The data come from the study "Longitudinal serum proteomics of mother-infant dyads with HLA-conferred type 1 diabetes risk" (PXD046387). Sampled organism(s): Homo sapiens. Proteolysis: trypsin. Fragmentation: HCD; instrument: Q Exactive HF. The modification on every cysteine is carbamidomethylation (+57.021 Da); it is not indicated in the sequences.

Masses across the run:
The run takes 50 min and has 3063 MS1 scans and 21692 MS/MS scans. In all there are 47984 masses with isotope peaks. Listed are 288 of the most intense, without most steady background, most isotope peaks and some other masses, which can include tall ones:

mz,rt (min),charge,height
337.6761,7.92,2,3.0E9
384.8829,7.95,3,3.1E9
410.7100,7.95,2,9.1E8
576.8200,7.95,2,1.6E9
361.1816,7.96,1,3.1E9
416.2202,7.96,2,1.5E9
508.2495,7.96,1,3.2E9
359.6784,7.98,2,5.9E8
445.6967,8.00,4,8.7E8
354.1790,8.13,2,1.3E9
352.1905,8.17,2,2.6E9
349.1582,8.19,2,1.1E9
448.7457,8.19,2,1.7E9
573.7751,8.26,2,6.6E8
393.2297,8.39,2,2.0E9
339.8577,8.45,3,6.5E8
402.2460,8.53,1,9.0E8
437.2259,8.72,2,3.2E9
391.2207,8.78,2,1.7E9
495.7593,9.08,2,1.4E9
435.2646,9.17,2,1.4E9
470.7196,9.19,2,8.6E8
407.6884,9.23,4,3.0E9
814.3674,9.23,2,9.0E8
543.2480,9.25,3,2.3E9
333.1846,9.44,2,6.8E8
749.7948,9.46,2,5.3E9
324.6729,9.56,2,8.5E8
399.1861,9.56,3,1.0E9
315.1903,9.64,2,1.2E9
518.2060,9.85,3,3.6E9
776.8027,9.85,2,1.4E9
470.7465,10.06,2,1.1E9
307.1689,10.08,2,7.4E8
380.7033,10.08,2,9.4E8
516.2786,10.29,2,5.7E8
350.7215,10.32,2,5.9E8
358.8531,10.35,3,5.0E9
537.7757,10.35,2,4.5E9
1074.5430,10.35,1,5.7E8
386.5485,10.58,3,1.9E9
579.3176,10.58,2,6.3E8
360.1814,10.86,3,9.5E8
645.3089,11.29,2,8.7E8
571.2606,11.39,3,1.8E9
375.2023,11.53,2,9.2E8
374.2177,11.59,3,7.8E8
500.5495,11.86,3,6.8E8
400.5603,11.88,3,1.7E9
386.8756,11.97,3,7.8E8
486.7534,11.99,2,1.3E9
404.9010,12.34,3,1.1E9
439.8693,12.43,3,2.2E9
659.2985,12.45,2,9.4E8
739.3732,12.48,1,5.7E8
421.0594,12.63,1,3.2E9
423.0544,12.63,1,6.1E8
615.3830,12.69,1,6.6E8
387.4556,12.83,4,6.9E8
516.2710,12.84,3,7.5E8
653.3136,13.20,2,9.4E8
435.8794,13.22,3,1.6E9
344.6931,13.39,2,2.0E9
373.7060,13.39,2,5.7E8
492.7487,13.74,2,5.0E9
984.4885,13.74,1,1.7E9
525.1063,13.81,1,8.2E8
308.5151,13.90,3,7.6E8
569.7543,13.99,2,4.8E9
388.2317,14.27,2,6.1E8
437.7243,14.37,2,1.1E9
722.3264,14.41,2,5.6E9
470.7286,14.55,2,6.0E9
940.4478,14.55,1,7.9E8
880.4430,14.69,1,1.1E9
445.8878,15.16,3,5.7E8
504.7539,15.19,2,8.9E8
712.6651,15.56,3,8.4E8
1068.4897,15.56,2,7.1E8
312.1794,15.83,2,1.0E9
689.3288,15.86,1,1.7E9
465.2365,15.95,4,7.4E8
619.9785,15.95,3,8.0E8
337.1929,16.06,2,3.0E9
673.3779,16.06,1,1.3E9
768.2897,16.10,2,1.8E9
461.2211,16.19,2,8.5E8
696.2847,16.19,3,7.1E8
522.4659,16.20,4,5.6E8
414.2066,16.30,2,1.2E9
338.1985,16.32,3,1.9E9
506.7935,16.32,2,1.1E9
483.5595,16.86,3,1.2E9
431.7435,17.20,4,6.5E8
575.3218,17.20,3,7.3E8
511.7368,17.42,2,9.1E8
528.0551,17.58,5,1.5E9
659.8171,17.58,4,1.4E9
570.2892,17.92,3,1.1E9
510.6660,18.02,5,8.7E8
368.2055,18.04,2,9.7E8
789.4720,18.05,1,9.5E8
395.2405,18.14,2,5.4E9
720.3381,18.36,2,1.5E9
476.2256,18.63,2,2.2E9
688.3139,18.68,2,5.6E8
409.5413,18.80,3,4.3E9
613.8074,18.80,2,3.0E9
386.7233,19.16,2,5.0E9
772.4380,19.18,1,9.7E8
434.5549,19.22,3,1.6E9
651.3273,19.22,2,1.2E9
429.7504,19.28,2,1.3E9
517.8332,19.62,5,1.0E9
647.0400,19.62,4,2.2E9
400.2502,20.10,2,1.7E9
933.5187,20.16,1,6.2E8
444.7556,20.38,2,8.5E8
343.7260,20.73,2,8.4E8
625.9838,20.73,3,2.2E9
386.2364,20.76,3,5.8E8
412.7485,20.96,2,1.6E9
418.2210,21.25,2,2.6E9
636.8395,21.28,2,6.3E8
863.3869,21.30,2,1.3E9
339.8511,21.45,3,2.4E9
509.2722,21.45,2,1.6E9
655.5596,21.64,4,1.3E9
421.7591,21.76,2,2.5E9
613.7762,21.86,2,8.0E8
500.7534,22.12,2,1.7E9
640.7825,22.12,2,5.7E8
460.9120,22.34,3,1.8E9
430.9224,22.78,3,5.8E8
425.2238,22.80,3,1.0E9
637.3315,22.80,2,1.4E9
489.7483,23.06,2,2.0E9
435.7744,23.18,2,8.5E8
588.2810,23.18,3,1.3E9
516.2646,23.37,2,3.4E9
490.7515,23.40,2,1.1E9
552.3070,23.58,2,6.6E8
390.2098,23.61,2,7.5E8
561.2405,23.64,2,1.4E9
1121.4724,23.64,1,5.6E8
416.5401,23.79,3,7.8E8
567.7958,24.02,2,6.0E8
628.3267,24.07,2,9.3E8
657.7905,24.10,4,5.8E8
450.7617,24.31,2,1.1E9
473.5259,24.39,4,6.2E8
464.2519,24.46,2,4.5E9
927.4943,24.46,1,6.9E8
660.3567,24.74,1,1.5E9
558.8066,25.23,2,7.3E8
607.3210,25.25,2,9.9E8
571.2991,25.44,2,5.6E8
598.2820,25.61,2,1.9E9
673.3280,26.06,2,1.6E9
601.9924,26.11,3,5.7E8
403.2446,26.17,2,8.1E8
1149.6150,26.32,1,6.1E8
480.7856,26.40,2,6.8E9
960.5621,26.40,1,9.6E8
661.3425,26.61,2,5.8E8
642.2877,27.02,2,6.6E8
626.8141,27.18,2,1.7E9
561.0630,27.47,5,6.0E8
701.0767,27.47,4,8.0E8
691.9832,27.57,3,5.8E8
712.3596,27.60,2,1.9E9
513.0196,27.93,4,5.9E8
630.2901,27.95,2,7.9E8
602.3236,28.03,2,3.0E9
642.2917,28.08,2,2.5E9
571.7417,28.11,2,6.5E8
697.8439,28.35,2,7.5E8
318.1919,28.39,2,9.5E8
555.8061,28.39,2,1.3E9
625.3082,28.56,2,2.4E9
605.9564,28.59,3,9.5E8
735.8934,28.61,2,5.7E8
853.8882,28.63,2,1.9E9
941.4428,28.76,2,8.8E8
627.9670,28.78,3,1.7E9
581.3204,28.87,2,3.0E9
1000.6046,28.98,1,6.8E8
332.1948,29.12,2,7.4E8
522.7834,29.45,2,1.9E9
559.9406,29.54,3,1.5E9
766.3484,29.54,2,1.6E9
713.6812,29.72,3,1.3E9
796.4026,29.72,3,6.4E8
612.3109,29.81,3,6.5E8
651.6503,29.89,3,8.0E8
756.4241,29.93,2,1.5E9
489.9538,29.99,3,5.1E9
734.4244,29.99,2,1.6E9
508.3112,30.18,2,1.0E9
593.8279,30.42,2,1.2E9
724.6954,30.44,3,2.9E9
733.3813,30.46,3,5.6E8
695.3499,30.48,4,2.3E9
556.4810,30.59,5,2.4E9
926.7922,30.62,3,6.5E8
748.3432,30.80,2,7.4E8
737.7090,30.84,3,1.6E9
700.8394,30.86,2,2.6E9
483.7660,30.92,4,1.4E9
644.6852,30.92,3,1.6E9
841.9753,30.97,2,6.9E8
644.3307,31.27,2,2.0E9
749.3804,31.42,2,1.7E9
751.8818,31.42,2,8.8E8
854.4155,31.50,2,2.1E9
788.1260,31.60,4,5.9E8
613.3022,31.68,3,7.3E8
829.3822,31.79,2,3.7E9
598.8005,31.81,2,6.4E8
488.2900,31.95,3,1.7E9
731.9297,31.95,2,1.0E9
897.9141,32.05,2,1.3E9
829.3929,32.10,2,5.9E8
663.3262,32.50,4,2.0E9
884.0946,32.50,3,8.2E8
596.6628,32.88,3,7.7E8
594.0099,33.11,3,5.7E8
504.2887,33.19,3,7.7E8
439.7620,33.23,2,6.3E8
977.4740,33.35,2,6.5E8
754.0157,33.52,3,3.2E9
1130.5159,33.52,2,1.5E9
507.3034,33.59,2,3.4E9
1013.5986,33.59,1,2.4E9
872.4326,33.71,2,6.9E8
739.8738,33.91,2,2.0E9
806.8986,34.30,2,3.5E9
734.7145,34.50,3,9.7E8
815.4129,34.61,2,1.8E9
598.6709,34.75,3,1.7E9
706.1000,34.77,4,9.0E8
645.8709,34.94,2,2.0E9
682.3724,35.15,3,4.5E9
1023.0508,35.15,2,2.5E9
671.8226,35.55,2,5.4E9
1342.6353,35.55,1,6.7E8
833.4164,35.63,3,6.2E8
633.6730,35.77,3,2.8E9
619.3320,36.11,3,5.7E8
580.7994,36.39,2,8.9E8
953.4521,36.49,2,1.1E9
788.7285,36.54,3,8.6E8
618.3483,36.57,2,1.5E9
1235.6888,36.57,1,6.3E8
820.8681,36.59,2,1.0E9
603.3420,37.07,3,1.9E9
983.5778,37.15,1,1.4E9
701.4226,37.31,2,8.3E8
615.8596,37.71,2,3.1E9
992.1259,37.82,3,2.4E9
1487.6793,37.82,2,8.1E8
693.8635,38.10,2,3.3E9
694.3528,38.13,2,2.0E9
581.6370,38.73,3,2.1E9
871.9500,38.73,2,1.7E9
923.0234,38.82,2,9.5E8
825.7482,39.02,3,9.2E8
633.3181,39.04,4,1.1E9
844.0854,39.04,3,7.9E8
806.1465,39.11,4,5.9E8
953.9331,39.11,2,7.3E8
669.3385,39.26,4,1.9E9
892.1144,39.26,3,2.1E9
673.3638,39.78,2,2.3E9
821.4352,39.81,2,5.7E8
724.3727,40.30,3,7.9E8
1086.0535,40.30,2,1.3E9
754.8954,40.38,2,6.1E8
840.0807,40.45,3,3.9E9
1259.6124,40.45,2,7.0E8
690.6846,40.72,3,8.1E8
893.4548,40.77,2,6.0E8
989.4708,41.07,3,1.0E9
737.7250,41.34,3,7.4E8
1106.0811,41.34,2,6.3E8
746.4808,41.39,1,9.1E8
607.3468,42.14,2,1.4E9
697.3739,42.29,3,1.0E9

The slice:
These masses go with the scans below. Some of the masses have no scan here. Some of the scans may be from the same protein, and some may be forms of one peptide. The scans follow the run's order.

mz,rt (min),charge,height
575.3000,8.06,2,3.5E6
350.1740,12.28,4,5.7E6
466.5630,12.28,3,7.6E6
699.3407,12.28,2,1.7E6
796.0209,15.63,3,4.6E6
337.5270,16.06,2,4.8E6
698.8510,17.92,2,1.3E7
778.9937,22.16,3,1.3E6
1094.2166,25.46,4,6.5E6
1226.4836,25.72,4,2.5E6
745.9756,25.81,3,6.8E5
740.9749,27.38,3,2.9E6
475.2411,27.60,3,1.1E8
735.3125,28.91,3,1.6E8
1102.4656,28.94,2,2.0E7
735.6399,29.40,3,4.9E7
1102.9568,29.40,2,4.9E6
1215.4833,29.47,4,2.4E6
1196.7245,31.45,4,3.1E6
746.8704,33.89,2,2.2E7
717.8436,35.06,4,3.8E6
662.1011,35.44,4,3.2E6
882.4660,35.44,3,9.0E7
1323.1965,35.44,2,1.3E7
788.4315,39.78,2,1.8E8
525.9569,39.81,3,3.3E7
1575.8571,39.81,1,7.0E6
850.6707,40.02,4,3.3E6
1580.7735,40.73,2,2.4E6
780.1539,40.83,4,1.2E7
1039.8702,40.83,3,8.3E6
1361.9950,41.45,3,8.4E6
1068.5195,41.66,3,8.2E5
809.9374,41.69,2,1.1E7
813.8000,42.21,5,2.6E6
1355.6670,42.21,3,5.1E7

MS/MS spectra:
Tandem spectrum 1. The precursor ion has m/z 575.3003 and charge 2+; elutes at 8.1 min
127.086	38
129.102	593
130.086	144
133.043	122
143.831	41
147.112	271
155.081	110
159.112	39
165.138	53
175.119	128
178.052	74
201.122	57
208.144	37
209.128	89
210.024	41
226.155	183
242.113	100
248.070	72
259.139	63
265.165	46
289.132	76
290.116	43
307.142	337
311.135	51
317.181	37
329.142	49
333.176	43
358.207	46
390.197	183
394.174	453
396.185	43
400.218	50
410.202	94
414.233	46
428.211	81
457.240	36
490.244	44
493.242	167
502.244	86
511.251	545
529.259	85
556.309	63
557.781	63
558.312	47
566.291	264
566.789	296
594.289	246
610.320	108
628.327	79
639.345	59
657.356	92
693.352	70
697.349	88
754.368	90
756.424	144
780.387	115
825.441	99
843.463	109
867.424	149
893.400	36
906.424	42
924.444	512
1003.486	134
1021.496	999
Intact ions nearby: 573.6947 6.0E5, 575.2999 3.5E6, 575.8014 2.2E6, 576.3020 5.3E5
Annotation: 147.112: y1 | 867.424: y8 | 924.444: y9 | 1021.496: y10 | 511.251: y10^2 | 226.155: b2 | 1003.486: b10 | 502.244: b10^2 | 129.102: y1-18 | 130.086: y1-17 | 906.424: y9-18 | 208.144: b2-18 | 209.128: b2-17 | 265.165: b3-18 | 493.242: b10-18^2 | 566.291: prec-18^2 | 566.789: prec-17^2 | 127.086: PG-28 internal | 155.081: PG internal
Proposed peptide: KPGAGNSYLDK 55% / something unlisted 45%
Source protein: Voltage-gated potassium channel regulatory subunit KCNG1 (KCNG1, Q9UIX4), if the peptide is right

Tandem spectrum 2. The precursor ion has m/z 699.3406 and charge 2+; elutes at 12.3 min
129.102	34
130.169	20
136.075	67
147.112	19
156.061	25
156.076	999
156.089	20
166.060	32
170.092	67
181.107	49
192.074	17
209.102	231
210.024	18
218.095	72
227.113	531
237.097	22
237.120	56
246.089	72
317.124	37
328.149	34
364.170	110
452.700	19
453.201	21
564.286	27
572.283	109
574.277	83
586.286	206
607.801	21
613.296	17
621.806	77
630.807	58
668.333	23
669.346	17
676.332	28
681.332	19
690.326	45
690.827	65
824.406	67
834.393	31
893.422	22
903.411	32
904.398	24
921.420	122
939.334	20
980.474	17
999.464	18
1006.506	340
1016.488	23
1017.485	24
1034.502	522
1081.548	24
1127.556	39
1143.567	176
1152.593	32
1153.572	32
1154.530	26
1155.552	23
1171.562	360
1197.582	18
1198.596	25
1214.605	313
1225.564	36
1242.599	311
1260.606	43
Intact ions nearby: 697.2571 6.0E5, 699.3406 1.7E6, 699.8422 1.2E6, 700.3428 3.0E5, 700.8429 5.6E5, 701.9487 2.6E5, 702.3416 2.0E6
Annotation: 156.076: y1 | 227.113: y2 | 364.170: y3 | 564.286: y5 | 824.406: y7 | 1081.548: y9 | 1152.593: y10 | 246.089: b2 | 317.124: b3 | 574.277: b5 | 834.393: b7 | 921.420: b8 | 1034.502: b9 | 1171.562: b10 | 586.286: b10^2 | 1242.599: b11 | 621.806: b11^2 | 209.102: y2-18 | 903.411: b8-18 | 904.398: b8-17 | 452.700: b8-17^2 | 1016.488: b9-18 | 1017.485: b9-17 | 1154.530: b10-17 | 1225.564: b11-17 | 613.296: b11-17^2 | 218.095: a2 | 893.422: a8 | 1006.506: a9 | 1143.567: a10 | 1214.605: a11 | 690.326: prec-18^2 | 690.827: prec-17^2 | 136.075: imm. Y | 453.201: b8-17^2 iso1
Proposed peptide: NMATRPYSIHAH 99%
Source protein: Ceruloplasmin (CP, P00450)

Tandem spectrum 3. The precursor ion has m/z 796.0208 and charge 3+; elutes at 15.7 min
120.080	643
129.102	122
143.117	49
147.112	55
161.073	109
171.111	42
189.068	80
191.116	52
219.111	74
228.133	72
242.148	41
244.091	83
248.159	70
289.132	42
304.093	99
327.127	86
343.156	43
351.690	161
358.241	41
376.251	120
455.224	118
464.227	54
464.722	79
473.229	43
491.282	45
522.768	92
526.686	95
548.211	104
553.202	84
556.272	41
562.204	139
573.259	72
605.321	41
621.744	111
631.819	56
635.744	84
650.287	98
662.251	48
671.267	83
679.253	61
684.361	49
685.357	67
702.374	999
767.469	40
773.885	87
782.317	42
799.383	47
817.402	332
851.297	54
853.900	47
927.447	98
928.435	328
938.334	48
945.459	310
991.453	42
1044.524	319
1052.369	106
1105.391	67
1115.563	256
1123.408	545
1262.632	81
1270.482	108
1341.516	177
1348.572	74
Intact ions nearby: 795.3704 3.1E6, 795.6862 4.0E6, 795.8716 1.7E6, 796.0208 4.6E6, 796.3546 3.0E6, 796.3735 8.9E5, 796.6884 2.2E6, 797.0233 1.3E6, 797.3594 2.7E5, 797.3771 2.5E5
Annotation: no ion series assigned
Proposed peptide: no reliable match

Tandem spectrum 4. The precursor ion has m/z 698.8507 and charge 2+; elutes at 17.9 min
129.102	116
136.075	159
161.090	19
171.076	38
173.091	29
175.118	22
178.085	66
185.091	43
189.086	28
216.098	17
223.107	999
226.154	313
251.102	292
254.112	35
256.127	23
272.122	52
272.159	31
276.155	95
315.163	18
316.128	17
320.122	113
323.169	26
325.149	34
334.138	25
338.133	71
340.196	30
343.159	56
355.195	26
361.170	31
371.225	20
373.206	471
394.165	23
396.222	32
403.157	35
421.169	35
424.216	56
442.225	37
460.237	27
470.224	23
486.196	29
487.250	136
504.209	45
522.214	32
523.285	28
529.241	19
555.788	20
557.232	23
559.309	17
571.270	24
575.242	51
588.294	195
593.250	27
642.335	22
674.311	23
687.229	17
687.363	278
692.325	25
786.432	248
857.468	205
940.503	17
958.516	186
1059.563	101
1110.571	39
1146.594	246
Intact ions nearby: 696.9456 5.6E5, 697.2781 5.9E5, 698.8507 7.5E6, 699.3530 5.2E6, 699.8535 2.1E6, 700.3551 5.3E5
Annotation: 276.155: y2 | 373.206: y3 | 487.250: y4 | 588.294: y5 | 687.363: y6 | 786.432: y7 | 857.468: y8 | 958.516: y9 | 1059.563: y10 | 1146.594: y11 | 251.102: b2 | 338.133: b3 | 355.195: y3-18 | 470.224: y4-17 | 571.270: y5-17 | 940.503: y9-18 | 320.122: b3-18 | 421.169: b4-18 | 522.214: b5-18 | 593.250: b6-18 | 692.325: b7-18 | 223.107: a2 | 161.090: ST-28 internal | 171.076: ST-18 internal | 173.091: TA internal | 189.086: ST internal | 216.098: TN internal | 226.154: PK internal | 272.159: TAV internal | 315.163: VTN internal | 340.196: NPK internal | 361.170: STTA internal | 371.225: TAVV internal | 136.075: imm. Y
Proposed peptide: SYSTTAVVTNPKE 99%
Source protein: Transthyretin (TTR, P02766)

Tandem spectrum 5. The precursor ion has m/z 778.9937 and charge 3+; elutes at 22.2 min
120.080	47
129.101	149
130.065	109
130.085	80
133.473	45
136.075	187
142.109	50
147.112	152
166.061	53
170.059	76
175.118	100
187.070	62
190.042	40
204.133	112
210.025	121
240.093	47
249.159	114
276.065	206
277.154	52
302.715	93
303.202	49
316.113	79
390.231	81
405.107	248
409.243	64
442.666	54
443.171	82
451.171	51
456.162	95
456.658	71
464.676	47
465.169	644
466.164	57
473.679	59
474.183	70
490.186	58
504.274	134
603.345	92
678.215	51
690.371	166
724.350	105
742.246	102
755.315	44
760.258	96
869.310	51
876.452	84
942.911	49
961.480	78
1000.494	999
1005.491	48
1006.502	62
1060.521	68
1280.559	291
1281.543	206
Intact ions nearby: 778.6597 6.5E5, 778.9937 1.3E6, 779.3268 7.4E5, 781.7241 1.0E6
Annotation: no ion series assigned
Proposed peptide: unidentified

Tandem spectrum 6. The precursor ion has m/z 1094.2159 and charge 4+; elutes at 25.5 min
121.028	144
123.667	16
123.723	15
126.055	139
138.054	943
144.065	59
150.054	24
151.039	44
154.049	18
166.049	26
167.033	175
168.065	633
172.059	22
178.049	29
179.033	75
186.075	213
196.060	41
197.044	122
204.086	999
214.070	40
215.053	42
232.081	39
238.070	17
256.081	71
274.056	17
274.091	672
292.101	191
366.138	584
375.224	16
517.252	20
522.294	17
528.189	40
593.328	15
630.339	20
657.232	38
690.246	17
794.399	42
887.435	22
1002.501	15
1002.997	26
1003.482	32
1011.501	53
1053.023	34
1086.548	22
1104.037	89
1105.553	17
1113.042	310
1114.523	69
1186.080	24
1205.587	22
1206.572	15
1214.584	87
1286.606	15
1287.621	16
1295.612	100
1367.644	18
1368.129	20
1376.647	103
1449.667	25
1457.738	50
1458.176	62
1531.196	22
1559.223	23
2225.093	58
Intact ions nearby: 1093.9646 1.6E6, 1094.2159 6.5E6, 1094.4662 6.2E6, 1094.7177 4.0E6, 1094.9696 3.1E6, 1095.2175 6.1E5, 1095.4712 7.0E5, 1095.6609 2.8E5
Annotation: 375.224: y3 | 522.294: y4 | 593.328: y5 | 794.399: y7 | 517.252: b4 | 630.339: b5 | 887.435: b7 | 138.054: HexNAc fragment oxonium | 144.065: HexNAc fragment oxonium | 168.065: HexNAc-2H2O oxonium | 186.075: HexNAc-H2O oxonium | 204.086: HexNAc oxonium | 274.091: NeuAc-H2O oxonium | 292.101: NeuAc oxonium | 366.138: HexHexNAc oxonium | 528.189: Hex2HexNAc oxonium | 657.232: HexHexNAcNeuAc oxonium | 1011.501: Y0^2 | 1113.042: Y1^2 | 1186.080: Y1+Fuc^2 | 1214.584: Y2^2 | 1287.621: Y2+Fuc^2 | 1295.612: Y3^2 | 1376.647: Y4^2 | 2225.093: Y1
Proposed peptide: ELHHLQEQN(+2350.83)VSNAFLDK via the M+1 peak 90%
Source protein: Ceruloplasmin (CP, P00450)

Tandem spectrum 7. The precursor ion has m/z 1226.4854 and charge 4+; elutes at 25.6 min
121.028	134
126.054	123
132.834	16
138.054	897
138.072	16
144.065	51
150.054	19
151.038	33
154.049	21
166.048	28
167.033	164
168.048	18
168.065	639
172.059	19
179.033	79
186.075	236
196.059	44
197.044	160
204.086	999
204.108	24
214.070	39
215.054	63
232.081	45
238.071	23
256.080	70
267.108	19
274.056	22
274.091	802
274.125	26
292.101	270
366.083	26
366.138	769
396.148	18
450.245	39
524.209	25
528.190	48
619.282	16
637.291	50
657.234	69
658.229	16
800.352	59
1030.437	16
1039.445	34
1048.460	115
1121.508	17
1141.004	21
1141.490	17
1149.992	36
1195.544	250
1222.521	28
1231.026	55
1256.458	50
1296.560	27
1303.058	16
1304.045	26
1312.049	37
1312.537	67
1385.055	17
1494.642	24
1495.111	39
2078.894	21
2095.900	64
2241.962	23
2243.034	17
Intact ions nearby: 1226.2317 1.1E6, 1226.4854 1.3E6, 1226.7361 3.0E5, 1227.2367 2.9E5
Annotation: 450.245: y3 | 267.108: b2 | 396.148: b3 | 524.209: b5 | 637.291: b6 | 800.352: b7 | 619.282: b6-18 | 138.054: HexNAc fragment oxonium | 144.065: HexNAc fragment oxonium | 168.065: HexNAc-2H2O oxonium | 186.075: HexNAc-H2O oxonium | 204.086: HexNAc oxonium | 366.138: HexHexNAc oxonium | 528.190: Hex2HexNAc oxonium | 1048.460: Y1^2 | 1149.992: Y2^2 | 1231.026: Y3^2 | 1312.049: Y4^2 | 2095.900: Y1 | 2241.962: Y1+Fuc
Proposed peptide: EHEGAIYPDNTTDFQR plus an N-glycan near 3010 Da; its composition is open 90%
Source protein: Ceruloplasmin (CP, P00450)

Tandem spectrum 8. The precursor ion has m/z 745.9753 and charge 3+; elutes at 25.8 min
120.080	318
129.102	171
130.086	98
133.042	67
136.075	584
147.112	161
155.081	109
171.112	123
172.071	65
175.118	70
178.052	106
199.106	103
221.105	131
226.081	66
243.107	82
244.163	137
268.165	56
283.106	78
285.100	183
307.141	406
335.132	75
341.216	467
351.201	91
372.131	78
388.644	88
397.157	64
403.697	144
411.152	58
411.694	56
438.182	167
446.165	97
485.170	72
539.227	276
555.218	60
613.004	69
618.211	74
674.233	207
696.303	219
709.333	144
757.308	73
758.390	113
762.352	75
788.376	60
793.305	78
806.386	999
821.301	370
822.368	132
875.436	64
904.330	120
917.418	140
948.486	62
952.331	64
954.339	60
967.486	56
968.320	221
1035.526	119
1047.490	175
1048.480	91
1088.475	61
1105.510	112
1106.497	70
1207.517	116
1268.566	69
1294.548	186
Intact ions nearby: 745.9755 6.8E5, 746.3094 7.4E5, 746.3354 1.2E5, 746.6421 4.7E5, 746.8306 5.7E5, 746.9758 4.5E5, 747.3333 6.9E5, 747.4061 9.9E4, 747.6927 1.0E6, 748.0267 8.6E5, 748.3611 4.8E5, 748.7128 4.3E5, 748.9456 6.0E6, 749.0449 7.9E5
Annotation: 147.112: y1 | 307.141: y2 | 438.182: y3 | 539.227: y4 | 709.333: y6 | 806.386: y7 | 403.697: y7^2 | 1048.480: y9 | 1105.510: y10 | 1268.566: y11 | 285.100: b2 | 372.131: b3 | 674.233: b6 | 821.301: b7 | 411.152: b7^2 | 129.102: y1-18 | 130.086: y1-17 | 788.376: y7-18 | 917.418: y8-17 | 1088.475: y10-17 | 757.308: b7-64 | 793.305: a7 | 155.081: PG internal | 171.112: GL internal | 172.071: NG internal | 243.107: NQ internal | 268.165: PGL internal | 335.132: YGN internal | 120.080: imm. F | 133.042: imm. C(cam) | 136.075: imm. Y
Proposed peptide: M(+15.99)HSMNGFM(+15.99)YGNQPGLTMCK 98%
Source protein: Ceruloplasmin (CP, P00450)
Likely interfering peptide: TPSCGDICNFPPK, 2+, precursor 746.83. Ions: 199.106: b2 | 244.163: y2 | 341.216: y3 | 446.165: b4 | 618.211: b6 | 762.352: y6 | 875.436: y7 | 1047.490: y9 | 1207.517: y10 | 1294.548: y11

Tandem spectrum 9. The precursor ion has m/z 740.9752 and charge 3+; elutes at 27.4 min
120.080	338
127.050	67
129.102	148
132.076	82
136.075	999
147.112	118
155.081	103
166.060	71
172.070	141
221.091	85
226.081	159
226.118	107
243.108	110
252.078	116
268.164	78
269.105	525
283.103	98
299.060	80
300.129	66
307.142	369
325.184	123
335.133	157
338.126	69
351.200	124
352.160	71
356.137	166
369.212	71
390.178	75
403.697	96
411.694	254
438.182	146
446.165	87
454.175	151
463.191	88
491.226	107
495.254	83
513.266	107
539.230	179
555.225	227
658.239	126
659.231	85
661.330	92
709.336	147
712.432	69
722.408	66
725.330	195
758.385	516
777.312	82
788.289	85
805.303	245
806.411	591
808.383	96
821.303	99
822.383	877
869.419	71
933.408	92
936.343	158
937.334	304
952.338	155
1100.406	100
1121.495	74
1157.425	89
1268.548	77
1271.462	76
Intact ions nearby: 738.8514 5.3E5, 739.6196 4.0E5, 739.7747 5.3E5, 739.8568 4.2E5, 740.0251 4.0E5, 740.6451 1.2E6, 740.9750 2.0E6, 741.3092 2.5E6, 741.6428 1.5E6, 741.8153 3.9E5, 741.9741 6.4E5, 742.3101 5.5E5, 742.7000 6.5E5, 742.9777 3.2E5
Annotation: 147.112: y1 | 307.142: y2 | 438.182: y3 | 539.230: y4 | 709.336: y6 | 822.383: y7 | 411.694: y7^2 | 1121.495: y10 | 269.105: b2 | 356.137: b3 | 659.231: b6 | 937.334: b8 | 1100.406: b9 | 1157.425: b10 | 1271.462: b11 | 129.102: y1-18 | 933.408: y8-17 | 338.126: b3-18 | 788.289: b7-18 | 172.070: GN internal | 221.091: YG internal | 243.108: NQ internal | 300.129: GNQ internal | 335.133: YGN internal | 463.191: YGNQ internal | 120.080: imm. F | 136.075: imm. Y
Proposed peptide: MHSMN(+0.98)GFMYGNQP(+15.99)GLTMCK 45% / MHSMN(+0.98)GFMYGNQPGLTM(+15.99)CK 20% / something unlisted 35%
Source protein: Ceruloplasmin (CP, P00450), if the peptide is right

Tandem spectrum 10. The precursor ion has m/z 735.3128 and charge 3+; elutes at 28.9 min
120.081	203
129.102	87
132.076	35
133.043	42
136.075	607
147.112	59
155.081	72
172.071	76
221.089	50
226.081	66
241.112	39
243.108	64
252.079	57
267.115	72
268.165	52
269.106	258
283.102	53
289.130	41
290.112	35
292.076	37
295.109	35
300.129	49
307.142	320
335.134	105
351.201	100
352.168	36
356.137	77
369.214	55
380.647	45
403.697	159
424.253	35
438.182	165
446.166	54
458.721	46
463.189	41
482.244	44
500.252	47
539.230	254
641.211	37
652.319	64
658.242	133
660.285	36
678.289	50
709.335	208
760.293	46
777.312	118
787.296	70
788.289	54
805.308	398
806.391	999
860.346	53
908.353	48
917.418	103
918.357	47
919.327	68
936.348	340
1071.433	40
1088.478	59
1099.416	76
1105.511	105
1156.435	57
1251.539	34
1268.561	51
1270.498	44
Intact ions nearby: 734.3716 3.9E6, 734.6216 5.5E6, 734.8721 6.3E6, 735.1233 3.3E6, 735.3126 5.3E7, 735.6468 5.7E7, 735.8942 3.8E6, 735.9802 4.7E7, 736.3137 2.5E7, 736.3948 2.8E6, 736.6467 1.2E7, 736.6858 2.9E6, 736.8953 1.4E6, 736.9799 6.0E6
Relative to scan 8, this peptide measures about 31.99 Da lighter. The peaks in common include scan 8's y2, y3, y4, y6, y7, y7^2, y10 and y11.
Annotation: 147.112: y1 | 307.142: y2 | 438.182: y3 | 539.230: y4 | 652.319: y5 | 709.335: y6 | 806.391: y7 | 403.697: y7^2 | 1105.511: y10 | 1268.561: y11 | 269.106: b2 | 356.137: b3 | 658.242: b6 | 805.308: b7 | 936.348: b8 | 1099.416: b9 | 1156.435: b10 | 129.102: y1-18 | 289.130: y2-18 | 290.112: y2-17 | 917.418: y8-17 | 458.721: y8-18^2 | 1088.478: y10-17 | 1251.539: y11-17 | 641.211: b6-17 | 787.296: b7-18 | 788.289: b7-17 | 919.327: b8-17 | 241.112: a2 | 777.312: a7 | 908.353: a8 | 155.081: PG internal | 172.071: NG internal | 221.089: YG internal | 243.108: NQ internal | 267.115: MY-28 internal | 268.165: PGL internal | 292.076: MC internal | 295.109: MY internal | 300.129: GNQ internal | 335.134: YGN internal | 369.214: PGLT internal | 463.189: YGNQ internal | 500.252: PGLTM internal | 660.285: PGLTMC internal | 120.081: imm. F | 133.043: imm. C(cam) | 136.075: imm. Y
Proposed peptide: MHSMNGFMYGNQPGLTMCK 99%
Source protein: Ceruloplasmin (CP, P00450)

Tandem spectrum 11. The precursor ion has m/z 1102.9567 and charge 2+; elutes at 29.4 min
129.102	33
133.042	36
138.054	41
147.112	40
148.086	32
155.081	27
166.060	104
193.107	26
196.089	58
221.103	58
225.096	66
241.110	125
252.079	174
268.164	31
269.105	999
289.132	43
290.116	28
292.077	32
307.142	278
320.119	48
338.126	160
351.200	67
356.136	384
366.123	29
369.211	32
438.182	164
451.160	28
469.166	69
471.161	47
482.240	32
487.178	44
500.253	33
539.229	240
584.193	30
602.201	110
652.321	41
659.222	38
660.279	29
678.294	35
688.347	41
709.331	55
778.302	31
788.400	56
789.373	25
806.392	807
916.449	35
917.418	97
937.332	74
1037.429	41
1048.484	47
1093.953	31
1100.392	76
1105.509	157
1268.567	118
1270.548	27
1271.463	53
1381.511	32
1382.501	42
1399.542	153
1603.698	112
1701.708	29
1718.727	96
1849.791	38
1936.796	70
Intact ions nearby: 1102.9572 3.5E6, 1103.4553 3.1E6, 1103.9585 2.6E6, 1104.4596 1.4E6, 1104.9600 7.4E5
Relative to scan 10, the neutral mass is about 0.98 Da heavier. The peaks in common include that scan's y2, y3, y4, y5, y6, y7, y10 and y11. Moved by the same mass: scan 10's b6 to 659.222, b8 to 937.332, b9 to 1100.392.
Annotation: 147.112: y1 | 307.142: y2 | 438.182: y3 | 539.229: y4 | 652.321: y5 | 709.331: y6 | 806.392: y7 | 1048.484: y9 | 1105.509: y10 | 1268.567: y11 | 1603.698: y14 | 1718.727: y15 | 1936.796: y17 | 1037.429: y18^2 | 269.105: b2 | 356.136: b3 | 487.178: b4 | 602.201: b5 | 659.222: b6 | 937.332: b8 | 1100.392: b9 | 1271.463: b11 | 129.102: y1-18 | 289.132: y2-18 | 290.116: y2-17 | 917.418: y8-17 | 1701.708: y15-17 | 338.126: b3-18 | 469.166: b4-18 | 584.193: b5-18 | 1381.511: b12-18 | 1382.501: b12-17 | 241.110: a2 | 1093.953: prec-18^2 | 155.081: PG internal | 225.096: HS internal | 268.164: PGL internal | 292.077: MC internal | 369.211: PGLT internal | 451.160: MN(+0.98)GF internal | 471.161: HSMN(+0.98) internal | 500.253: PGLTM internal | 660.279: PGLTMC internal | 133.042: imm. C(cam)
Proposed peptide: MHSMN(+0.98)GFMYGNQPGLTMCK 99%
Source protein: Ceruloplasmin (CP, P00450)

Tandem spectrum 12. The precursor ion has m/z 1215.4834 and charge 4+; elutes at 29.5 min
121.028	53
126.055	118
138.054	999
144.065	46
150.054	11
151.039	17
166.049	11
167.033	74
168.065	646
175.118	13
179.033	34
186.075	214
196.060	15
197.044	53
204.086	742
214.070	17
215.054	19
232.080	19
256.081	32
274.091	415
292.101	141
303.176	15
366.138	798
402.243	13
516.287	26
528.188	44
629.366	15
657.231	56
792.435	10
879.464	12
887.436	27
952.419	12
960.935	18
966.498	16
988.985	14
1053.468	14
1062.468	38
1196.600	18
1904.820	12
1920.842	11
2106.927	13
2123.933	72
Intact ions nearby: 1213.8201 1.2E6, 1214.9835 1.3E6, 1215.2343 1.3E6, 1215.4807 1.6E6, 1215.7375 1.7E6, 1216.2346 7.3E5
Annotation: 175.118: y1 | 303.176: y2 | 402.243: y3 | 516.287: y4 | 629.366: y5 | 792.435: y6 | 879.464: y7 | 966.498: y8 | 138.054: HexNAc fragment oxonium | 144.065: HexNAc fragment oxonium | 168.065: HexNAc-2H2O oxonium | 186.075: HexNAc-H2O oxonium | 204.086: HexNAc oxonium | 274.091: NeuAc-H2O oxonium | 292.101: NeuAc oxonium | 366.138: HexHexNAc oxonium | 528.188: Hex2HexNAc oxonium | 657.231: HexHexNAcNeuAc oxonium | 960.935: Y0^2 | 1062.468: Y1^2 | 1920.842: Y0 | 2123.933: Y1
Proposed peptide: QNQCFYNSSYLNVQR with an N-glycan of about 2936 Da, composition not settled, taking the precursor as the M+2 isotope peak 90%
Source protein: Alpha-1-acid glycoprotein 2 (ORM2, P19652)

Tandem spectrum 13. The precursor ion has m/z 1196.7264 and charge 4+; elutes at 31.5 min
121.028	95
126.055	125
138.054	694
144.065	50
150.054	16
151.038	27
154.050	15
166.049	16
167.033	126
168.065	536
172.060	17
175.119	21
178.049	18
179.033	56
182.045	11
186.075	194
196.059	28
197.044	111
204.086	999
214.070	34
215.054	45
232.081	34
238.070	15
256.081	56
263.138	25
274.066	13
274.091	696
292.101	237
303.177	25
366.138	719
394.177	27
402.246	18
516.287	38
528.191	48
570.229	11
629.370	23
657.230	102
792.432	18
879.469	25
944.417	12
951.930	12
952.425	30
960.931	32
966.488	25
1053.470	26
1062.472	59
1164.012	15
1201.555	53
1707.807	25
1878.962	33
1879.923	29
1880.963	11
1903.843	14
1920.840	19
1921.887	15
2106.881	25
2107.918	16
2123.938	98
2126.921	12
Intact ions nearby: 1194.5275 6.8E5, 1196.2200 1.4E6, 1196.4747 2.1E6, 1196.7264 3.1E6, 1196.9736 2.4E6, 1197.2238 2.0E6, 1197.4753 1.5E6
Annotation: no ion series assigned
Proposed peptide: no reliable match

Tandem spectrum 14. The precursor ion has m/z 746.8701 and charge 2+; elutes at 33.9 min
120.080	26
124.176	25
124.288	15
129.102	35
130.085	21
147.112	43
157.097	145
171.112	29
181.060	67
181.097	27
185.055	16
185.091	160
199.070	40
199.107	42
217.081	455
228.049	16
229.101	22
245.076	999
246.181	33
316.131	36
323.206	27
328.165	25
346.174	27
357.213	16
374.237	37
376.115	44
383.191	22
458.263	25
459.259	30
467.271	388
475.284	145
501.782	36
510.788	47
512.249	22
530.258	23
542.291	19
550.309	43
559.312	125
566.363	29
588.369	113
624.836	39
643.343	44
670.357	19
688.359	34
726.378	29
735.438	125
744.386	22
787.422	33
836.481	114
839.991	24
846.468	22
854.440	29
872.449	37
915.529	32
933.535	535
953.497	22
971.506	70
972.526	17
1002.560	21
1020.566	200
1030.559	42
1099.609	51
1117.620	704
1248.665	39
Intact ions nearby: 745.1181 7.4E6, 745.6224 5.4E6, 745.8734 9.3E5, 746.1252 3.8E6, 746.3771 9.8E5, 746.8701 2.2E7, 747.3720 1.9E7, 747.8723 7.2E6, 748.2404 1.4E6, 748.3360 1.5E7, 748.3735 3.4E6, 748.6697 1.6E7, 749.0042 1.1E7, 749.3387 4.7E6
Annotation: 147.112: y1 | 246.181: y2 | 374.237: y3 | 475.284: y4 | 588.369: y5 | 735.438: y6 | 836.481: y7 | 933.535: y8 | 467.271: y8^2 | 1020.566: y9 | 510.788: y9^2 | 1117.620: y10 | 559.312: y10^2 | 1248.665: y11 | 624.836: y11^2 | 245.076: b2 | 376.115: b3 | 129.102: y1-18 | 130.085: y1-17 | 357.213: y3-17 | 458.263: y4-17 | 915.529: y8-18 | 1002.560: y9-18 | 501.782: y9-18^2 | 1099.609: y10-18 | 550.309: y10-18^2 | 217.081: a2 | 157.097: PS-28 internal | 171.112: PT-28 internal | 181.097: PT-18 internal | 185.091: PS internal | 199.107: PT internal | 229.101: MP internal | 316.131: MPS internal | 328.165: PTF-18 internal | 346.174: PTF internal | 383.191: PSPT internal | 459.259: PTFL internal | 530.258: PSPTF internal | 643.343: PSPTFL internal | 688.359: PTFLTQ internal | 120.080: imm. F
Proposed peptide: DEMPSPTFLTQVK 99%
Source protein: Apolipoprotein C-II (APOC2, P02655)

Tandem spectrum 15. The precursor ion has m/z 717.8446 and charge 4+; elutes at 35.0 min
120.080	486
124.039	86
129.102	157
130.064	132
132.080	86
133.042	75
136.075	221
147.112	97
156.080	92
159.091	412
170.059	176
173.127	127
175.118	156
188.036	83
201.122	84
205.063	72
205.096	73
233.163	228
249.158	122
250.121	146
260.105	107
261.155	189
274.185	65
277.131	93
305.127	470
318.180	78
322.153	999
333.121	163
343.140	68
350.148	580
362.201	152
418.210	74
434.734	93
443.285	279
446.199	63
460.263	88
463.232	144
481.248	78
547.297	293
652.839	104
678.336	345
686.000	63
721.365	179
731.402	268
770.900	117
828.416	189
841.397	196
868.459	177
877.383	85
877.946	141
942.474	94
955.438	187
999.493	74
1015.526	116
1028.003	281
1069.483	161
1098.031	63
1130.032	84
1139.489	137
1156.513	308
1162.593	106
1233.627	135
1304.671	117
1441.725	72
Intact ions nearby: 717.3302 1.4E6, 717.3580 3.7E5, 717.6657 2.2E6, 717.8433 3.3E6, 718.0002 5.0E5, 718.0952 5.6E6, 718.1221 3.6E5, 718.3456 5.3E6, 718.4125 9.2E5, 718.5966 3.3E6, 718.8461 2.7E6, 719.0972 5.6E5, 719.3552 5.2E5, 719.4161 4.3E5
Annotation: 147.112: y1 | 261.155: y2 | 362.201: y3 | 731.402: y7 | 868.459: y8 | 434.734: y8^2 | 1015.526: y9 | 1162.593: y10 | 1233.627: y11 | 1304.671: y12 | 652.839: y12^2 | 1441.725: y13 | 721.365: y13^2 | 481.248: y13^3 | 770.900: y14^2 | 828.416: y15^2 | 877.946: y16^2 | 942.474: y17^2 | 999.493: y18^2 | 1028.003: y19^2 | 1130.032: y21^2 | 350.148: b2 | 463.232: b3 | 1069.483: b18^2 | 129.102: y1-18 | 1098.031: y21-64^2 | 322.153: a2 | 205.063: GM(+15.99) internal | 205.096: FG internal | 318.180: LFG internal | 120.080: imm. F | 136.075: imm. Y | 159.091: imm. W
Proposed peptide: WYLFGM(+15.99)GNEVDVHAAFFHGQALTNK 99%
Source protein: Ceruloplasmin (CP, P00450)

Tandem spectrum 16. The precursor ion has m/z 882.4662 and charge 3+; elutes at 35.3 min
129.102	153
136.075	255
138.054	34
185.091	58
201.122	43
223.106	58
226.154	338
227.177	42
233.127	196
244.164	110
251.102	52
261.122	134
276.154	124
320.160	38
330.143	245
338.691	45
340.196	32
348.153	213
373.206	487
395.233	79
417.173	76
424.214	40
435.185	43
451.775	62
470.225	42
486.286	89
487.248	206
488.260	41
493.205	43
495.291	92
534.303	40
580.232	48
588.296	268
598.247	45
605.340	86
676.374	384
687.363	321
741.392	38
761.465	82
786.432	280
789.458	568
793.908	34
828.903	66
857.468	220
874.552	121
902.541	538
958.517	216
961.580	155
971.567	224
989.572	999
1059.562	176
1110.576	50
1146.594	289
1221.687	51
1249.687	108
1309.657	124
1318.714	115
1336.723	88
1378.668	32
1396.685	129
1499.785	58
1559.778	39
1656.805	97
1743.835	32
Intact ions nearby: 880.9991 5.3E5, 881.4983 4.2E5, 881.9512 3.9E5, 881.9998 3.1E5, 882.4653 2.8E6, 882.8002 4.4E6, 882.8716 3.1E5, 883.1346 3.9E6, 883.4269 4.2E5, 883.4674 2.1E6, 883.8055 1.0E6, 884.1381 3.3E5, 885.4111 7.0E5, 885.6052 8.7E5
Relative to scan 4, the neutral mass is about 1248.69 Da heavier. The peaks in common include that scan's y4, y5, y6, y7, y8, y9, y10 and y11. Shifted by that mass: scan 4's b2 to 1499.785 (b13 here).
Annotation: 276.154: y2 | 373.206: y3 | 487.248: y4 | 588.296: y5 | 687.363: y6 | 786.432: y7 | 857.468: y8 | 958.517: y9 | 1059.562: y10 | 1146.594: y11 | 1309.657: y12 | 1396.685: y13 | 1656.805: y15 | 828.903: y15^2 | 1743.835: y16 | 534.303: b4 | 605.340: b5 | 676.374: b6 | 338.691: b6^2 | 789.458: b7 | 395.233: b7^2 | 902.541: b8 | 451.775: b8^2 | 989.572: b9 | 495.291: b9^2 | 1249.687: b11 | 1336.723: b12 | 1499.785: b13 | 793.908: b14^2 | 470.225: y4-17 | 1378.668: y13-18 | 971.567: b9-18 | 486.286: b9-18^2 | 1318.714: b12-18 | 741.392: b13-18^2 | 761.465: a7 | 874.552: a8 | 961.580: a9 | 1221.687: a11 | 185.091: SP internal | 201.122: LS internal | 223.106: YS-28 internal | 226.154: PK internal | 233.127: PY-28 internal | 251.102: YS internal | 261.122: PY internal | 330.143: SPY-18 internal | 340.196: NPK internal | 348.153: SPY internal | 435.185: SPYS internal | 598.247: PYSYS internal | 136.075: imm. Y
Proposed peptide: RYTIAALLSPYSYSTTAVVTNPKE 99%
Source protein: Transthyretin (TTR, P02766)

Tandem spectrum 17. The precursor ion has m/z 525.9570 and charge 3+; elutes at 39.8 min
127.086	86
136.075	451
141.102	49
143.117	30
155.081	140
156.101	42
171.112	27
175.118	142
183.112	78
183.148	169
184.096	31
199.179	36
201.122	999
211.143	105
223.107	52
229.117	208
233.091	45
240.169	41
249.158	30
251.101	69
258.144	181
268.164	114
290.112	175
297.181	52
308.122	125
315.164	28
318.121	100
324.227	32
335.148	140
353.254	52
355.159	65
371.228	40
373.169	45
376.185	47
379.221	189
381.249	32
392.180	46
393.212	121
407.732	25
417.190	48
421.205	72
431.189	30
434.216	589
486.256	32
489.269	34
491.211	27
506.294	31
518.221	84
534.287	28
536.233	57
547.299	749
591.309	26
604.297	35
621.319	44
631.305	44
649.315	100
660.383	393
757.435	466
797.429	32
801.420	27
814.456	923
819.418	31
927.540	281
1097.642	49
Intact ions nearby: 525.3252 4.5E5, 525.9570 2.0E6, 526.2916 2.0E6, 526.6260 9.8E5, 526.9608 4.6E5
Annotation: 175.118: y1 | 335.148: y2 | 434.216: y3 | 547.299: y4 | 660.383: y5 | 757.435: y6 | 379.221: y6^2 | 814.456: y7 | 407.732: y7^2 | 927.540: y8 | 1097.642: y10 | 229.117: b2 | 392.180: b3 | 536.233: b5 | 649.315: b6 | 819.418: b8 | 318.121: y2-17 | 417.190: y3-17 | 797.429: y7-17 | 518.221: b5-18 | 631.305: b6-18 | 201.122: a2 | 621.319: a6 | 127.086: GP-28 internal | 143.117: GL-28 internal | 155.081: GP internal | 171.112: GL internal | 183.148: PL-28 internal | 211.143: PL internal | 223.107: YS-28 internal | 233.091: YS-18 internal | 251.101: YS internal | 258.144: SGL internal | 268.164: IGP internal | 290.112: YSG-18 internal | 308.122: YSG internal | 324.227: PLI internal | 371.228: SGLI internal | 381.249: LIGP internal | 421.205: LYSG internal | 136.075: imm. Y
Proposed peptide: DLYSGLIGPLIVCR 99%
Source protein: Ceruloplasmin (CP, P00450)

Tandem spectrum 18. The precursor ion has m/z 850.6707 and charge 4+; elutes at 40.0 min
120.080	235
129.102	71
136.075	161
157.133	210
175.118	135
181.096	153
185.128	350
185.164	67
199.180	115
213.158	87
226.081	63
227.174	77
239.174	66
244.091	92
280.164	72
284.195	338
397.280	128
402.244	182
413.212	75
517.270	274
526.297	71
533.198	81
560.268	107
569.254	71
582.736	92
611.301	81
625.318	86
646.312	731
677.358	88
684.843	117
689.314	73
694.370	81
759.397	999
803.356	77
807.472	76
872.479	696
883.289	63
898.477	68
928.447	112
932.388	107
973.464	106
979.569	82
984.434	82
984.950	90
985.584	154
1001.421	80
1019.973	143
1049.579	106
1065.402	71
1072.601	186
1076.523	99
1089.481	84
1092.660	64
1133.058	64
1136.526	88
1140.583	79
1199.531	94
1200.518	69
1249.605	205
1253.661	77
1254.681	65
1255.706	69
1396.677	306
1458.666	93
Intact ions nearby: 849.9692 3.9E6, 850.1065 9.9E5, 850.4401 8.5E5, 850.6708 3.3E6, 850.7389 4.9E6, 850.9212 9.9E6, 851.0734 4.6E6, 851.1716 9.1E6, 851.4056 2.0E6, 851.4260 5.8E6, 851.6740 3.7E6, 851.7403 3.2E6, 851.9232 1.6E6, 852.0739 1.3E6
Annotation: 175.118: y1 | 402.244: y3 | 517.270: y4 | 646.312: y5 | 759.397: y6 | 872.479: y7 | 1072.601: y9 | 569.254: b5 | 973.464: b8 | 1136.526: b9 | 1249.605: b10 | 1396.677: b11 | 1199.531: b20-17^2 | 199.180: LL-28 internal | 226.081: EN-18 internal | 227.174: LL internal | 244.091: EN internal | 560.268: PTVFD internal | 689.314: PTVFDE internal | 120.080: imm. F | 136.075: imm. Y
Proposed peptide: (-17.03)-QKDVDKEFYLFPTVFDENESLLLEDNIR 90%
Source protein: Ceruloplasmin (CP, P00450)

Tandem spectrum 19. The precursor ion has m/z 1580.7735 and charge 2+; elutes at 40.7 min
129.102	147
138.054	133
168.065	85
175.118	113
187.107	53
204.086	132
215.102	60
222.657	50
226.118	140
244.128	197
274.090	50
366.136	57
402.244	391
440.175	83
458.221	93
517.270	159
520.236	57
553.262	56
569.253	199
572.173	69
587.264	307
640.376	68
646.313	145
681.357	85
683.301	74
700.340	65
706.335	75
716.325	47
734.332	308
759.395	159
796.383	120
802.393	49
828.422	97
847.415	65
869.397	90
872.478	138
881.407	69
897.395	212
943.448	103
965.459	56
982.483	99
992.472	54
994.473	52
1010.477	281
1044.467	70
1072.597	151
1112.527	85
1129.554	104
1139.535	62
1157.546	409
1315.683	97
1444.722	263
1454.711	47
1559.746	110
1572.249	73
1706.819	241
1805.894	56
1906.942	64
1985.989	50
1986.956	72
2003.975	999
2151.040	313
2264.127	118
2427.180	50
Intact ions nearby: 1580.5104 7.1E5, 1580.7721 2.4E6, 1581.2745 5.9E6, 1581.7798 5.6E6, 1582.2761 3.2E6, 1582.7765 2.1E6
Compared with scan 18, the neutral mass is about 239.12 Da lighter. The peaks in common include that scan's y1, y3, y4, y5, y6, y7 and y9. Moved by the same mass: scan 18's b8 to 734.332 (b6 here), b9 to 897.395 (b7 here), b10 to 1010.477 (b8 here), b11 to 1157.546 (b9 here).
Annotation: 175.118: y1 | 402.244: y3 | 517.270: y4 | 646.313: y5 | 759.395: y6 | 872.478: y7 | 1072.597: y9 | 1315.683: y11 | 1444.722: y12 | 1559.746: y13 | 1706.819: y14 | 1805.894: y15 | 1906.942: y16 | 2003.975: y17 | 2151.040: y18 | 2264.127: y19 | 2427.180: y20 | 215.102: b2 | 458.221: b4 | 587.264: b5 | 734.332: b6 | 897.395: b7 | 1010.477: b8 | 1157.546: b9 | 1454.711: b12 | 1985.989: y17-18 | 1986.956: y17-17 | 569.253: b5-18 | 716.325: b6-18 | 992.472: b8-18 | 1139.535: b9-18 | 187.107: a2 | 706.335: a6 | 869.397: a7 | 982.483: a8 | 1129.554: a9 | 1572.249: prec-17^2 | 244.128: DK internal | 520.236: DKEF internal | 553.262: EFYL internal
Proposed peptide: DVDKEFYLFPTVFDENESLLLEDNIR 99%
Source protein: Ceruloplasmin (CP, P00450)

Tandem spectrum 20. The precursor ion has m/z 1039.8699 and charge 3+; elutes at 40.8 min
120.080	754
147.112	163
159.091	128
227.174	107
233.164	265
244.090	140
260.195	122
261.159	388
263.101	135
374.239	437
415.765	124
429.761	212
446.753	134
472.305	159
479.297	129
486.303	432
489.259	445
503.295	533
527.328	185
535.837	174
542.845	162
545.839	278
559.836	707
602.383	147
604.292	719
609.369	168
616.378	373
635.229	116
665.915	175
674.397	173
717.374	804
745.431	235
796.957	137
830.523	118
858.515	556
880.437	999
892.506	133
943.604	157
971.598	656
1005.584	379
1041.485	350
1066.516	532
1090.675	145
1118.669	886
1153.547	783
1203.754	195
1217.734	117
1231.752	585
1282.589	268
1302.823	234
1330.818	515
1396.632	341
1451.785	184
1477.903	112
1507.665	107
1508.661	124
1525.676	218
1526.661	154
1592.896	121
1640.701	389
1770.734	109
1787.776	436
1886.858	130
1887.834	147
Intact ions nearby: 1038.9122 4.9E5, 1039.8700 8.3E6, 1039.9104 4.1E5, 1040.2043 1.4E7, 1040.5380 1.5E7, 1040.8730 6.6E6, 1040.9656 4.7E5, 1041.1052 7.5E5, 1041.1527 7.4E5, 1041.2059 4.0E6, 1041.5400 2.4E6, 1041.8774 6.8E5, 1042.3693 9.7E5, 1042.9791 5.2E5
Annotation: 147.112: y1 | 260.195: y2 | 374.239: y3 | 604.292: y5 | 717.374: y6 | 880.437: y7 | 1066.516: y8 | 1153.547: y9 | 1282.589: y10 | 1396.632: y11 | 1525.676: y12 | 1640.701: y13 | 1787.776: y14 | 527.328: b4 | 674.397: b5 | 745.431: b6 | 858.515: b7 | 429.761: b7^2 | 971.598: b8 | 486.303: b8^2 | 1118.669: b9 | 559.836: b9^2 | 1231.752: b10 | 616.378: b10^2 | 1330.818: b11 | 665.915: b11^2 | 796.957: b13^2 | 1507.665: y12-18 | 1508.661: y12-17 | 1770.734: y14-17 | 830.523: a7 | 943.604: a8 | 1090.675: a9 | 1203.754: a10 | 1302.823: a11 | 227.174: LL internal | 233.164: LF-28 internal | 244.090: EN internal | 261.159: LF internal | 263.101: FD internal | 120.080: imm. F | 159.091: imm. W
Proposed peptide: RKLEFALLFLVFDENESWYLDDNIK 99%
Source protein: Ceruloplasmin (CP, P00450)

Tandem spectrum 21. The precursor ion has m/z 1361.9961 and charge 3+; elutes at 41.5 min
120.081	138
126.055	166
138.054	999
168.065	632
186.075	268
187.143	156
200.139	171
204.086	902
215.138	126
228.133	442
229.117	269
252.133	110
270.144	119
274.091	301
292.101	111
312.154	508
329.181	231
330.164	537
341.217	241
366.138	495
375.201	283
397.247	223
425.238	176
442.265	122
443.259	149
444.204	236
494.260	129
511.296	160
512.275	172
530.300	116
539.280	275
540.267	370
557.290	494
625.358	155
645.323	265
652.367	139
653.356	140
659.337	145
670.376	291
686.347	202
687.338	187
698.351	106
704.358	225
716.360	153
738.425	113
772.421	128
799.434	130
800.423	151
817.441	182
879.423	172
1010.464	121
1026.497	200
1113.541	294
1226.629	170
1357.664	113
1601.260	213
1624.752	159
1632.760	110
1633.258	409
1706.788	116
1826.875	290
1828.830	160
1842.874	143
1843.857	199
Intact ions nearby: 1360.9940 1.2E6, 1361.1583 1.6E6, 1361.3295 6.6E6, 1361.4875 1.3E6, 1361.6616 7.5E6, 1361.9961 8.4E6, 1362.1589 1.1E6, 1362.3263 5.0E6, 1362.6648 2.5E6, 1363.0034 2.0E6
Annotation: no ion series assigned
Proposed peptide: no peptide assigned

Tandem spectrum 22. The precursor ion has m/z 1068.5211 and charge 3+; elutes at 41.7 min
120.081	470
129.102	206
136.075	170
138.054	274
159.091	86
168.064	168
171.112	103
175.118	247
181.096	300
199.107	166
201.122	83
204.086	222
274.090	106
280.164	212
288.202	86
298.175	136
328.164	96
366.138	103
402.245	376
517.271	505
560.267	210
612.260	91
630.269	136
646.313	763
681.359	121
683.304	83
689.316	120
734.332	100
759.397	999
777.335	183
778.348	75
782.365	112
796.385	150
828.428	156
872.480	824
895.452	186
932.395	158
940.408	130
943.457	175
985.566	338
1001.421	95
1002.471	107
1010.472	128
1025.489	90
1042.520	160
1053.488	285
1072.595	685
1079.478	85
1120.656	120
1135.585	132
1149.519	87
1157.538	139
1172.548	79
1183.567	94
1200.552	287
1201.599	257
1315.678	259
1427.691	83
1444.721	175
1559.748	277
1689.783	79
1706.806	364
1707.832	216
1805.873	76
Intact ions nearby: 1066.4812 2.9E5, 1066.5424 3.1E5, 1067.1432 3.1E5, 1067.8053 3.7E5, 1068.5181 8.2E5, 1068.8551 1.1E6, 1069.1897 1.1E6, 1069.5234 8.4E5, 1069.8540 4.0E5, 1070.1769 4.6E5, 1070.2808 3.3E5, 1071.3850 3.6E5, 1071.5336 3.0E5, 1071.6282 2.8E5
Compared with scan 19, the neutral mass is about 43.01 Da heavier. The peaks in common include that scan's y6, y7, y9, y11, y12, y13, y14 and y15. Moved by the same mass: scan 19's b5 to 630.269, b6 to 777.335, b7 to 940.408, b8 to 1053.488, b9 to 1200.552.
Annotation: 175.118: y1 | 288.202: y2 | 402.245: y3 | 517.271: y4 | 646.313: y5 | 759.397: y6 | 872.480: y7 | 985.566: y8 | 1072.595: y9 | 1315.678: y11 | 1444.721: y12 | 1559.748: y13 | 1706.806: y14 | 1805.873: y15 | 630.269: b5 | 777.335: b6 | 940.408: b7 | 1053.488: b8 | 1200.552: b9 | 1427.691: y12-17 | 1689.783: y14-17 | 612.260: b5-18 | 1025.489: a8 | 171.112: PT-28 internal | 181.096: PT-18 internal | 199.107: PT internal | 201.122: TV internal | 280.164: PTV-18 internal | 298.175: PTV internal | 560.267: PTVFD internal | 689.316: PTVFDE internal | 120.081: imm. F | 136.075: imm. Y
Proposed peptide: (+43.01)-DVDKEFYLFPTVFDENESLLLEDNIR 55% / DVDK(+43.01)EFYLFPTVFDENESLLLEDNIR 25% / something unlisted 20%
Source protein: Ceruloplasmin (CP, P00450), if the peptide is right

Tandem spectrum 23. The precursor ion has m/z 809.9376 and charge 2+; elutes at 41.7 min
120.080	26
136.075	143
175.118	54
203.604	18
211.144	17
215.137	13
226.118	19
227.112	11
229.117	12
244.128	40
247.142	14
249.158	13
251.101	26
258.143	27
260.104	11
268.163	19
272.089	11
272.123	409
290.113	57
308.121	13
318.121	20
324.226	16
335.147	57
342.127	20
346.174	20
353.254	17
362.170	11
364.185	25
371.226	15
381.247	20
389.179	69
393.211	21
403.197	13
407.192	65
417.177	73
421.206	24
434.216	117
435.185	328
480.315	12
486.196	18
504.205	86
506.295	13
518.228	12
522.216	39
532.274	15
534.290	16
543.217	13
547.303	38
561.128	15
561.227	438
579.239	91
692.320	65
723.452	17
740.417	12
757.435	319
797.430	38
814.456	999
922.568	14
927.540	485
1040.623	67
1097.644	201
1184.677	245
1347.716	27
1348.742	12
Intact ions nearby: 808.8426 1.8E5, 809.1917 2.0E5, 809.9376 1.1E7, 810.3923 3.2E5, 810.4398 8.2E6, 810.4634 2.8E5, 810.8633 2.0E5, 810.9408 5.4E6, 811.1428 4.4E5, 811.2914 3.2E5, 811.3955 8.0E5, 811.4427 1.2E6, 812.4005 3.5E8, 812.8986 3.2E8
Relative to scan 17, the neutral mass is about 43.01 Da heavier. Recurring here: scan 17's y1, y2, y3, y4, y6, y7, y8 and y10. Shifted by that mass: that scan's b2 to 272.123, b3 to 435.185, b5 to 579.239, b6 to 692.320.
Annotation: 175.118: y1 | 335.147: y2 | 434.216: y3 | 547.303: y4 | 757.435: y6 | 814.456: y7 | 927.540: y8 | 1040.623: y9 | 1097.644: y10 | 1184.677: y11 | 272.123: b2 | 435.185: b3 | 522.216: b4 | 579.239: b5 | 692.320: b6 | 318.121: y2-17 | 797.430: y7-17 | 417.177: b3-18 | 504.205: b4-18 | 561.227: b5-18 | 244.128: a2 | 407.192: a3 | 211.144: PL internal | 251.101: YS internal | 258.143: SGL internal | 260.104: VC internal | 268.163: IGP internal | 290.113: YSG-18 internal | 308.121: YSG internal | 324.226: PLI internal | 346.174: LYS-18 internal | 364.185: LYS internal | 371.226: SGLI internal | 381.247: LIGP internal | 421.206: LYSG internal | 136.075: imm. Y
Proposed peptide: (+43.01)-DLYSGLIGPLIVCR 85% / something unlisted 15%
Source protein: Ceruloplasmin (CP, P00450)

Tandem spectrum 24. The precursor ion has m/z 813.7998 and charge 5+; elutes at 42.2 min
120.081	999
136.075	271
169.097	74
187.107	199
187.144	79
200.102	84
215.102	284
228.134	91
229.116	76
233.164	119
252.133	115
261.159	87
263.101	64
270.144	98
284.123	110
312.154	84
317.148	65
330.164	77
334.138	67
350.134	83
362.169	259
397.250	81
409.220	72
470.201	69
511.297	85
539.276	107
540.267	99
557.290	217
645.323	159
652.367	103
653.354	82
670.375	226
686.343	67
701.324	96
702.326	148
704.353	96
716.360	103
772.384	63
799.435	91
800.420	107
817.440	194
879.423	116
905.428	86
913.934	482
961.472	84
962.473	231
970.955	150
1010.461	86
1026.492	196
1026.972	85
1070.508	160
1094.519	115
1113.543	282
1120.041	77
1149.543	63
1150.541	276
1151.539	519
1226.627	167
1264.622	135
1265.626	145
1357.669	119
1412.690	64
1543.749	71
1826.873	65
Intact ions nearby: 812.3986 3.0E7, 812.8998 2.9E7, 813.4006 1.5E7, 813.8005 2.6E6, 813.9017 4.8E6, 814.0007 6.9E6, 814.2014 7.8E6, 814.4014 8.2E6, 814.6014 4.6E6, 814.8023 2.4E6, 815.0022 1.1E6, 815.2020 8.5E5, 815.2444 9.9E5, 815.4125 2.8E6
Annotation: 397.250: y3 | 511.297: y4 | 1113.543: y9 | 1226.627: y10 | 1357.669: y11 | 1543.749: y12 | 772.384: y12^2 | 913.934: y15^2 | 970.955: y16^2 | 1070.508: y18^2 | 1120.041: y19^2 | 229.116: b2 | 330.164: b3 | 557.290: b5 | 670.375: b6 | 817.440: b7 | 1826.873: b16 | 905.428: y15-17^2 | 312.154: b3-18 | 539.276: b5-18 | 540.267: b5-17 | 652.367: b6-18 | 653.354: b6-17 | 799.435: b7-18 | 800.420: b7-17 | 169.097: PA internal | 200.102: AQ internal | 228.134: IN internal | 233.164: LF-28 internal | 252.133: PAT-18 internal | 261.159: LF internal | 263.101: FD internal | 270.144: PAT internal | 284.123: PGE internal | 334.138: FDA internal | 350.134: DAY internal | 470.201: PGEW internal | 645.323: PATLFD internal | 120.081: imm. F | 136.075: imm. Y
Proposed peptide: IDTINLFPATLFDAYMVAQNPGEWMLSCQNLNHLK 90%
Source protein: Ceruloplasmin (CP, P00450)

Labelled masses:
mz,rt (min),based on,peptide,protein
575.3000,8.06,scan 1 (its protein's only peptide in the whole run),KPGAGNSYLDK (uncertain),"KCNG1, if the peptide is right (rests on one peptide)"
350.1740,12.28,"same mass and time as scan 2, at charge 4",NMATRPYSIHAH,CP
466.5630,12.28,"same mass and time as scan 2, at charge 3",NMATRPYSIHAH,CP
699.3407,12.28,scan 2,NMATRPYSIHAH,CP
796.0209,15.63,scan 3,unlabelled,-
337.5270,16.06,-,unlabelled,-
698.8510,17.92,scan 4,SYSTTAVVTNPKE,TTR
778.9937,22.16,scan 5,unlabelled,-
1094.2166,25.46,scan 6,ELHHLQEQN(+2350.83)VSNAFLDK via the M+1 peak,CP
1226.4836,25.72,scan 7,"EHEGAIYPDNTTDFQR, glycosylated (about 3010 Da of glycan, composition uncertain)",CP
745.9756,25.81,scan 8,M(+15.99)HSMNGFM(+15.99)YGNQPGLTMCK,CP
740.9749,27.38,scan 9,MHSMN(+0.98)GFMYGNQP(+15.99)GLTMCK (only a guess),"CP, if the peptide is right"
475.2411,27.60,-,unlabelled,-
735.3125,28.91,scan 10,MHSMNGFMYGNQPGLTMCK,CP
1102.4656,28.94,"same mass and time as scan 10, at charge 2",MHSMNGFMYGNQPGLTMCK,CP
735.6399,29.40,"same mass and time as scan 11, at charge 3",MHSMN(+0.98)GFMYGNQPGLTMCK,CP
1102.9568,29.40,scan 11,MHSMN(+0.98)GFMYGNQPGLTMCK,CP
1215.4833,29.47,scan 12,"QNQCFYNSSYLNVQR with an N-glycan of about 2936 Da, composition not settled, taking the precursor as the M+2 isotope peak",ORM2
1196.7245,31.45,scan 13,unlabelled,-
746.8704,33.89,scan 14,DEMPSPTFLTQVK,APOC2
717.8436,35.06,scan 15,WYLFGM(+15.99)GNEVDVHAAFFHGQALTNK,CP
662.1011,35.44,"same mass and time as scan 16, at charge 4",RYTIAALLSPYSYSTTAVVTNPKE,TTR
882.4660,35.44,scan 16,RYTIAALLSPYSYSTTAVVTNPKE,TTR
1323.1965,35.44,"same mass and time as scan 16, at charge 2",RYTIAALLSPYSYSTTAVVTNPKE,TTR
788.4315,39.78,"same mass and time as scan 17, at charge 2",DLYSGLIGPLIVCR,CP
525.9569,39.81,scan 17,DLYSGLIGPLIVCR,CP
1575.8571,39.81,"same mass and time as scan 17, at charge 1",DLYSGLIGPLIVCR,CP
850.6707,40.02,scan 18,(-17.03)-QKDVDKEFYLFPTVFDENESLLLEDNIR,CP
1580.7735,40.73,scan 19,DVDKEFYLFPTVFDENESLLLEDNIR,CP
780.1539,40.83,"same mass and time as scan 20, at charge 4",RKLEFALLFLVFDENESWYLDDNIK,CP
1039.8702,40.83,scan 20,RKLEFALLFLVFDENESWYLDDNIK,CP
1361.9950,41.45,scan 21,unlabelled,-
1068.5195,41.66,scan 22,(+43.01)-DVDKEFYLFPTVFDENESLLLEDNIR (uncertain),"CP, if the peptide is right"
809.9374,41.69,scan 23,(+43.01)-DLYSGLIGPLIVCR,CP
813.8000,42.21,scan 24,IDTINLFPATLFDAYMVAQNPGEWMLSCQNLNHLK,CP
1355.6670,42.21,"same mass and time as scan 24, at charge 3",IDTINLFPATLFDAYMVAQNPGEWMLSCQNLNHLK,CP

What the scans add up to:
- Scans 2, 6, 7, 8, 10, 11, 15, 17, 18, 19, 20, 23 and 24: 10 peptides of Ceruloplasmin (CP, P00450). These scans cover residues 129-144, 283-307, 311-345, 571-598, 620-638, 754-770, 826-837, 888-901 and 912-936 of its 1065 residues. Scans 9 and 22 may belong here too.
- Scans 4 and 16: 2 peptides of Transthyretin (TTR, P02766). These scans cover residues 124-147 of its 147 residues.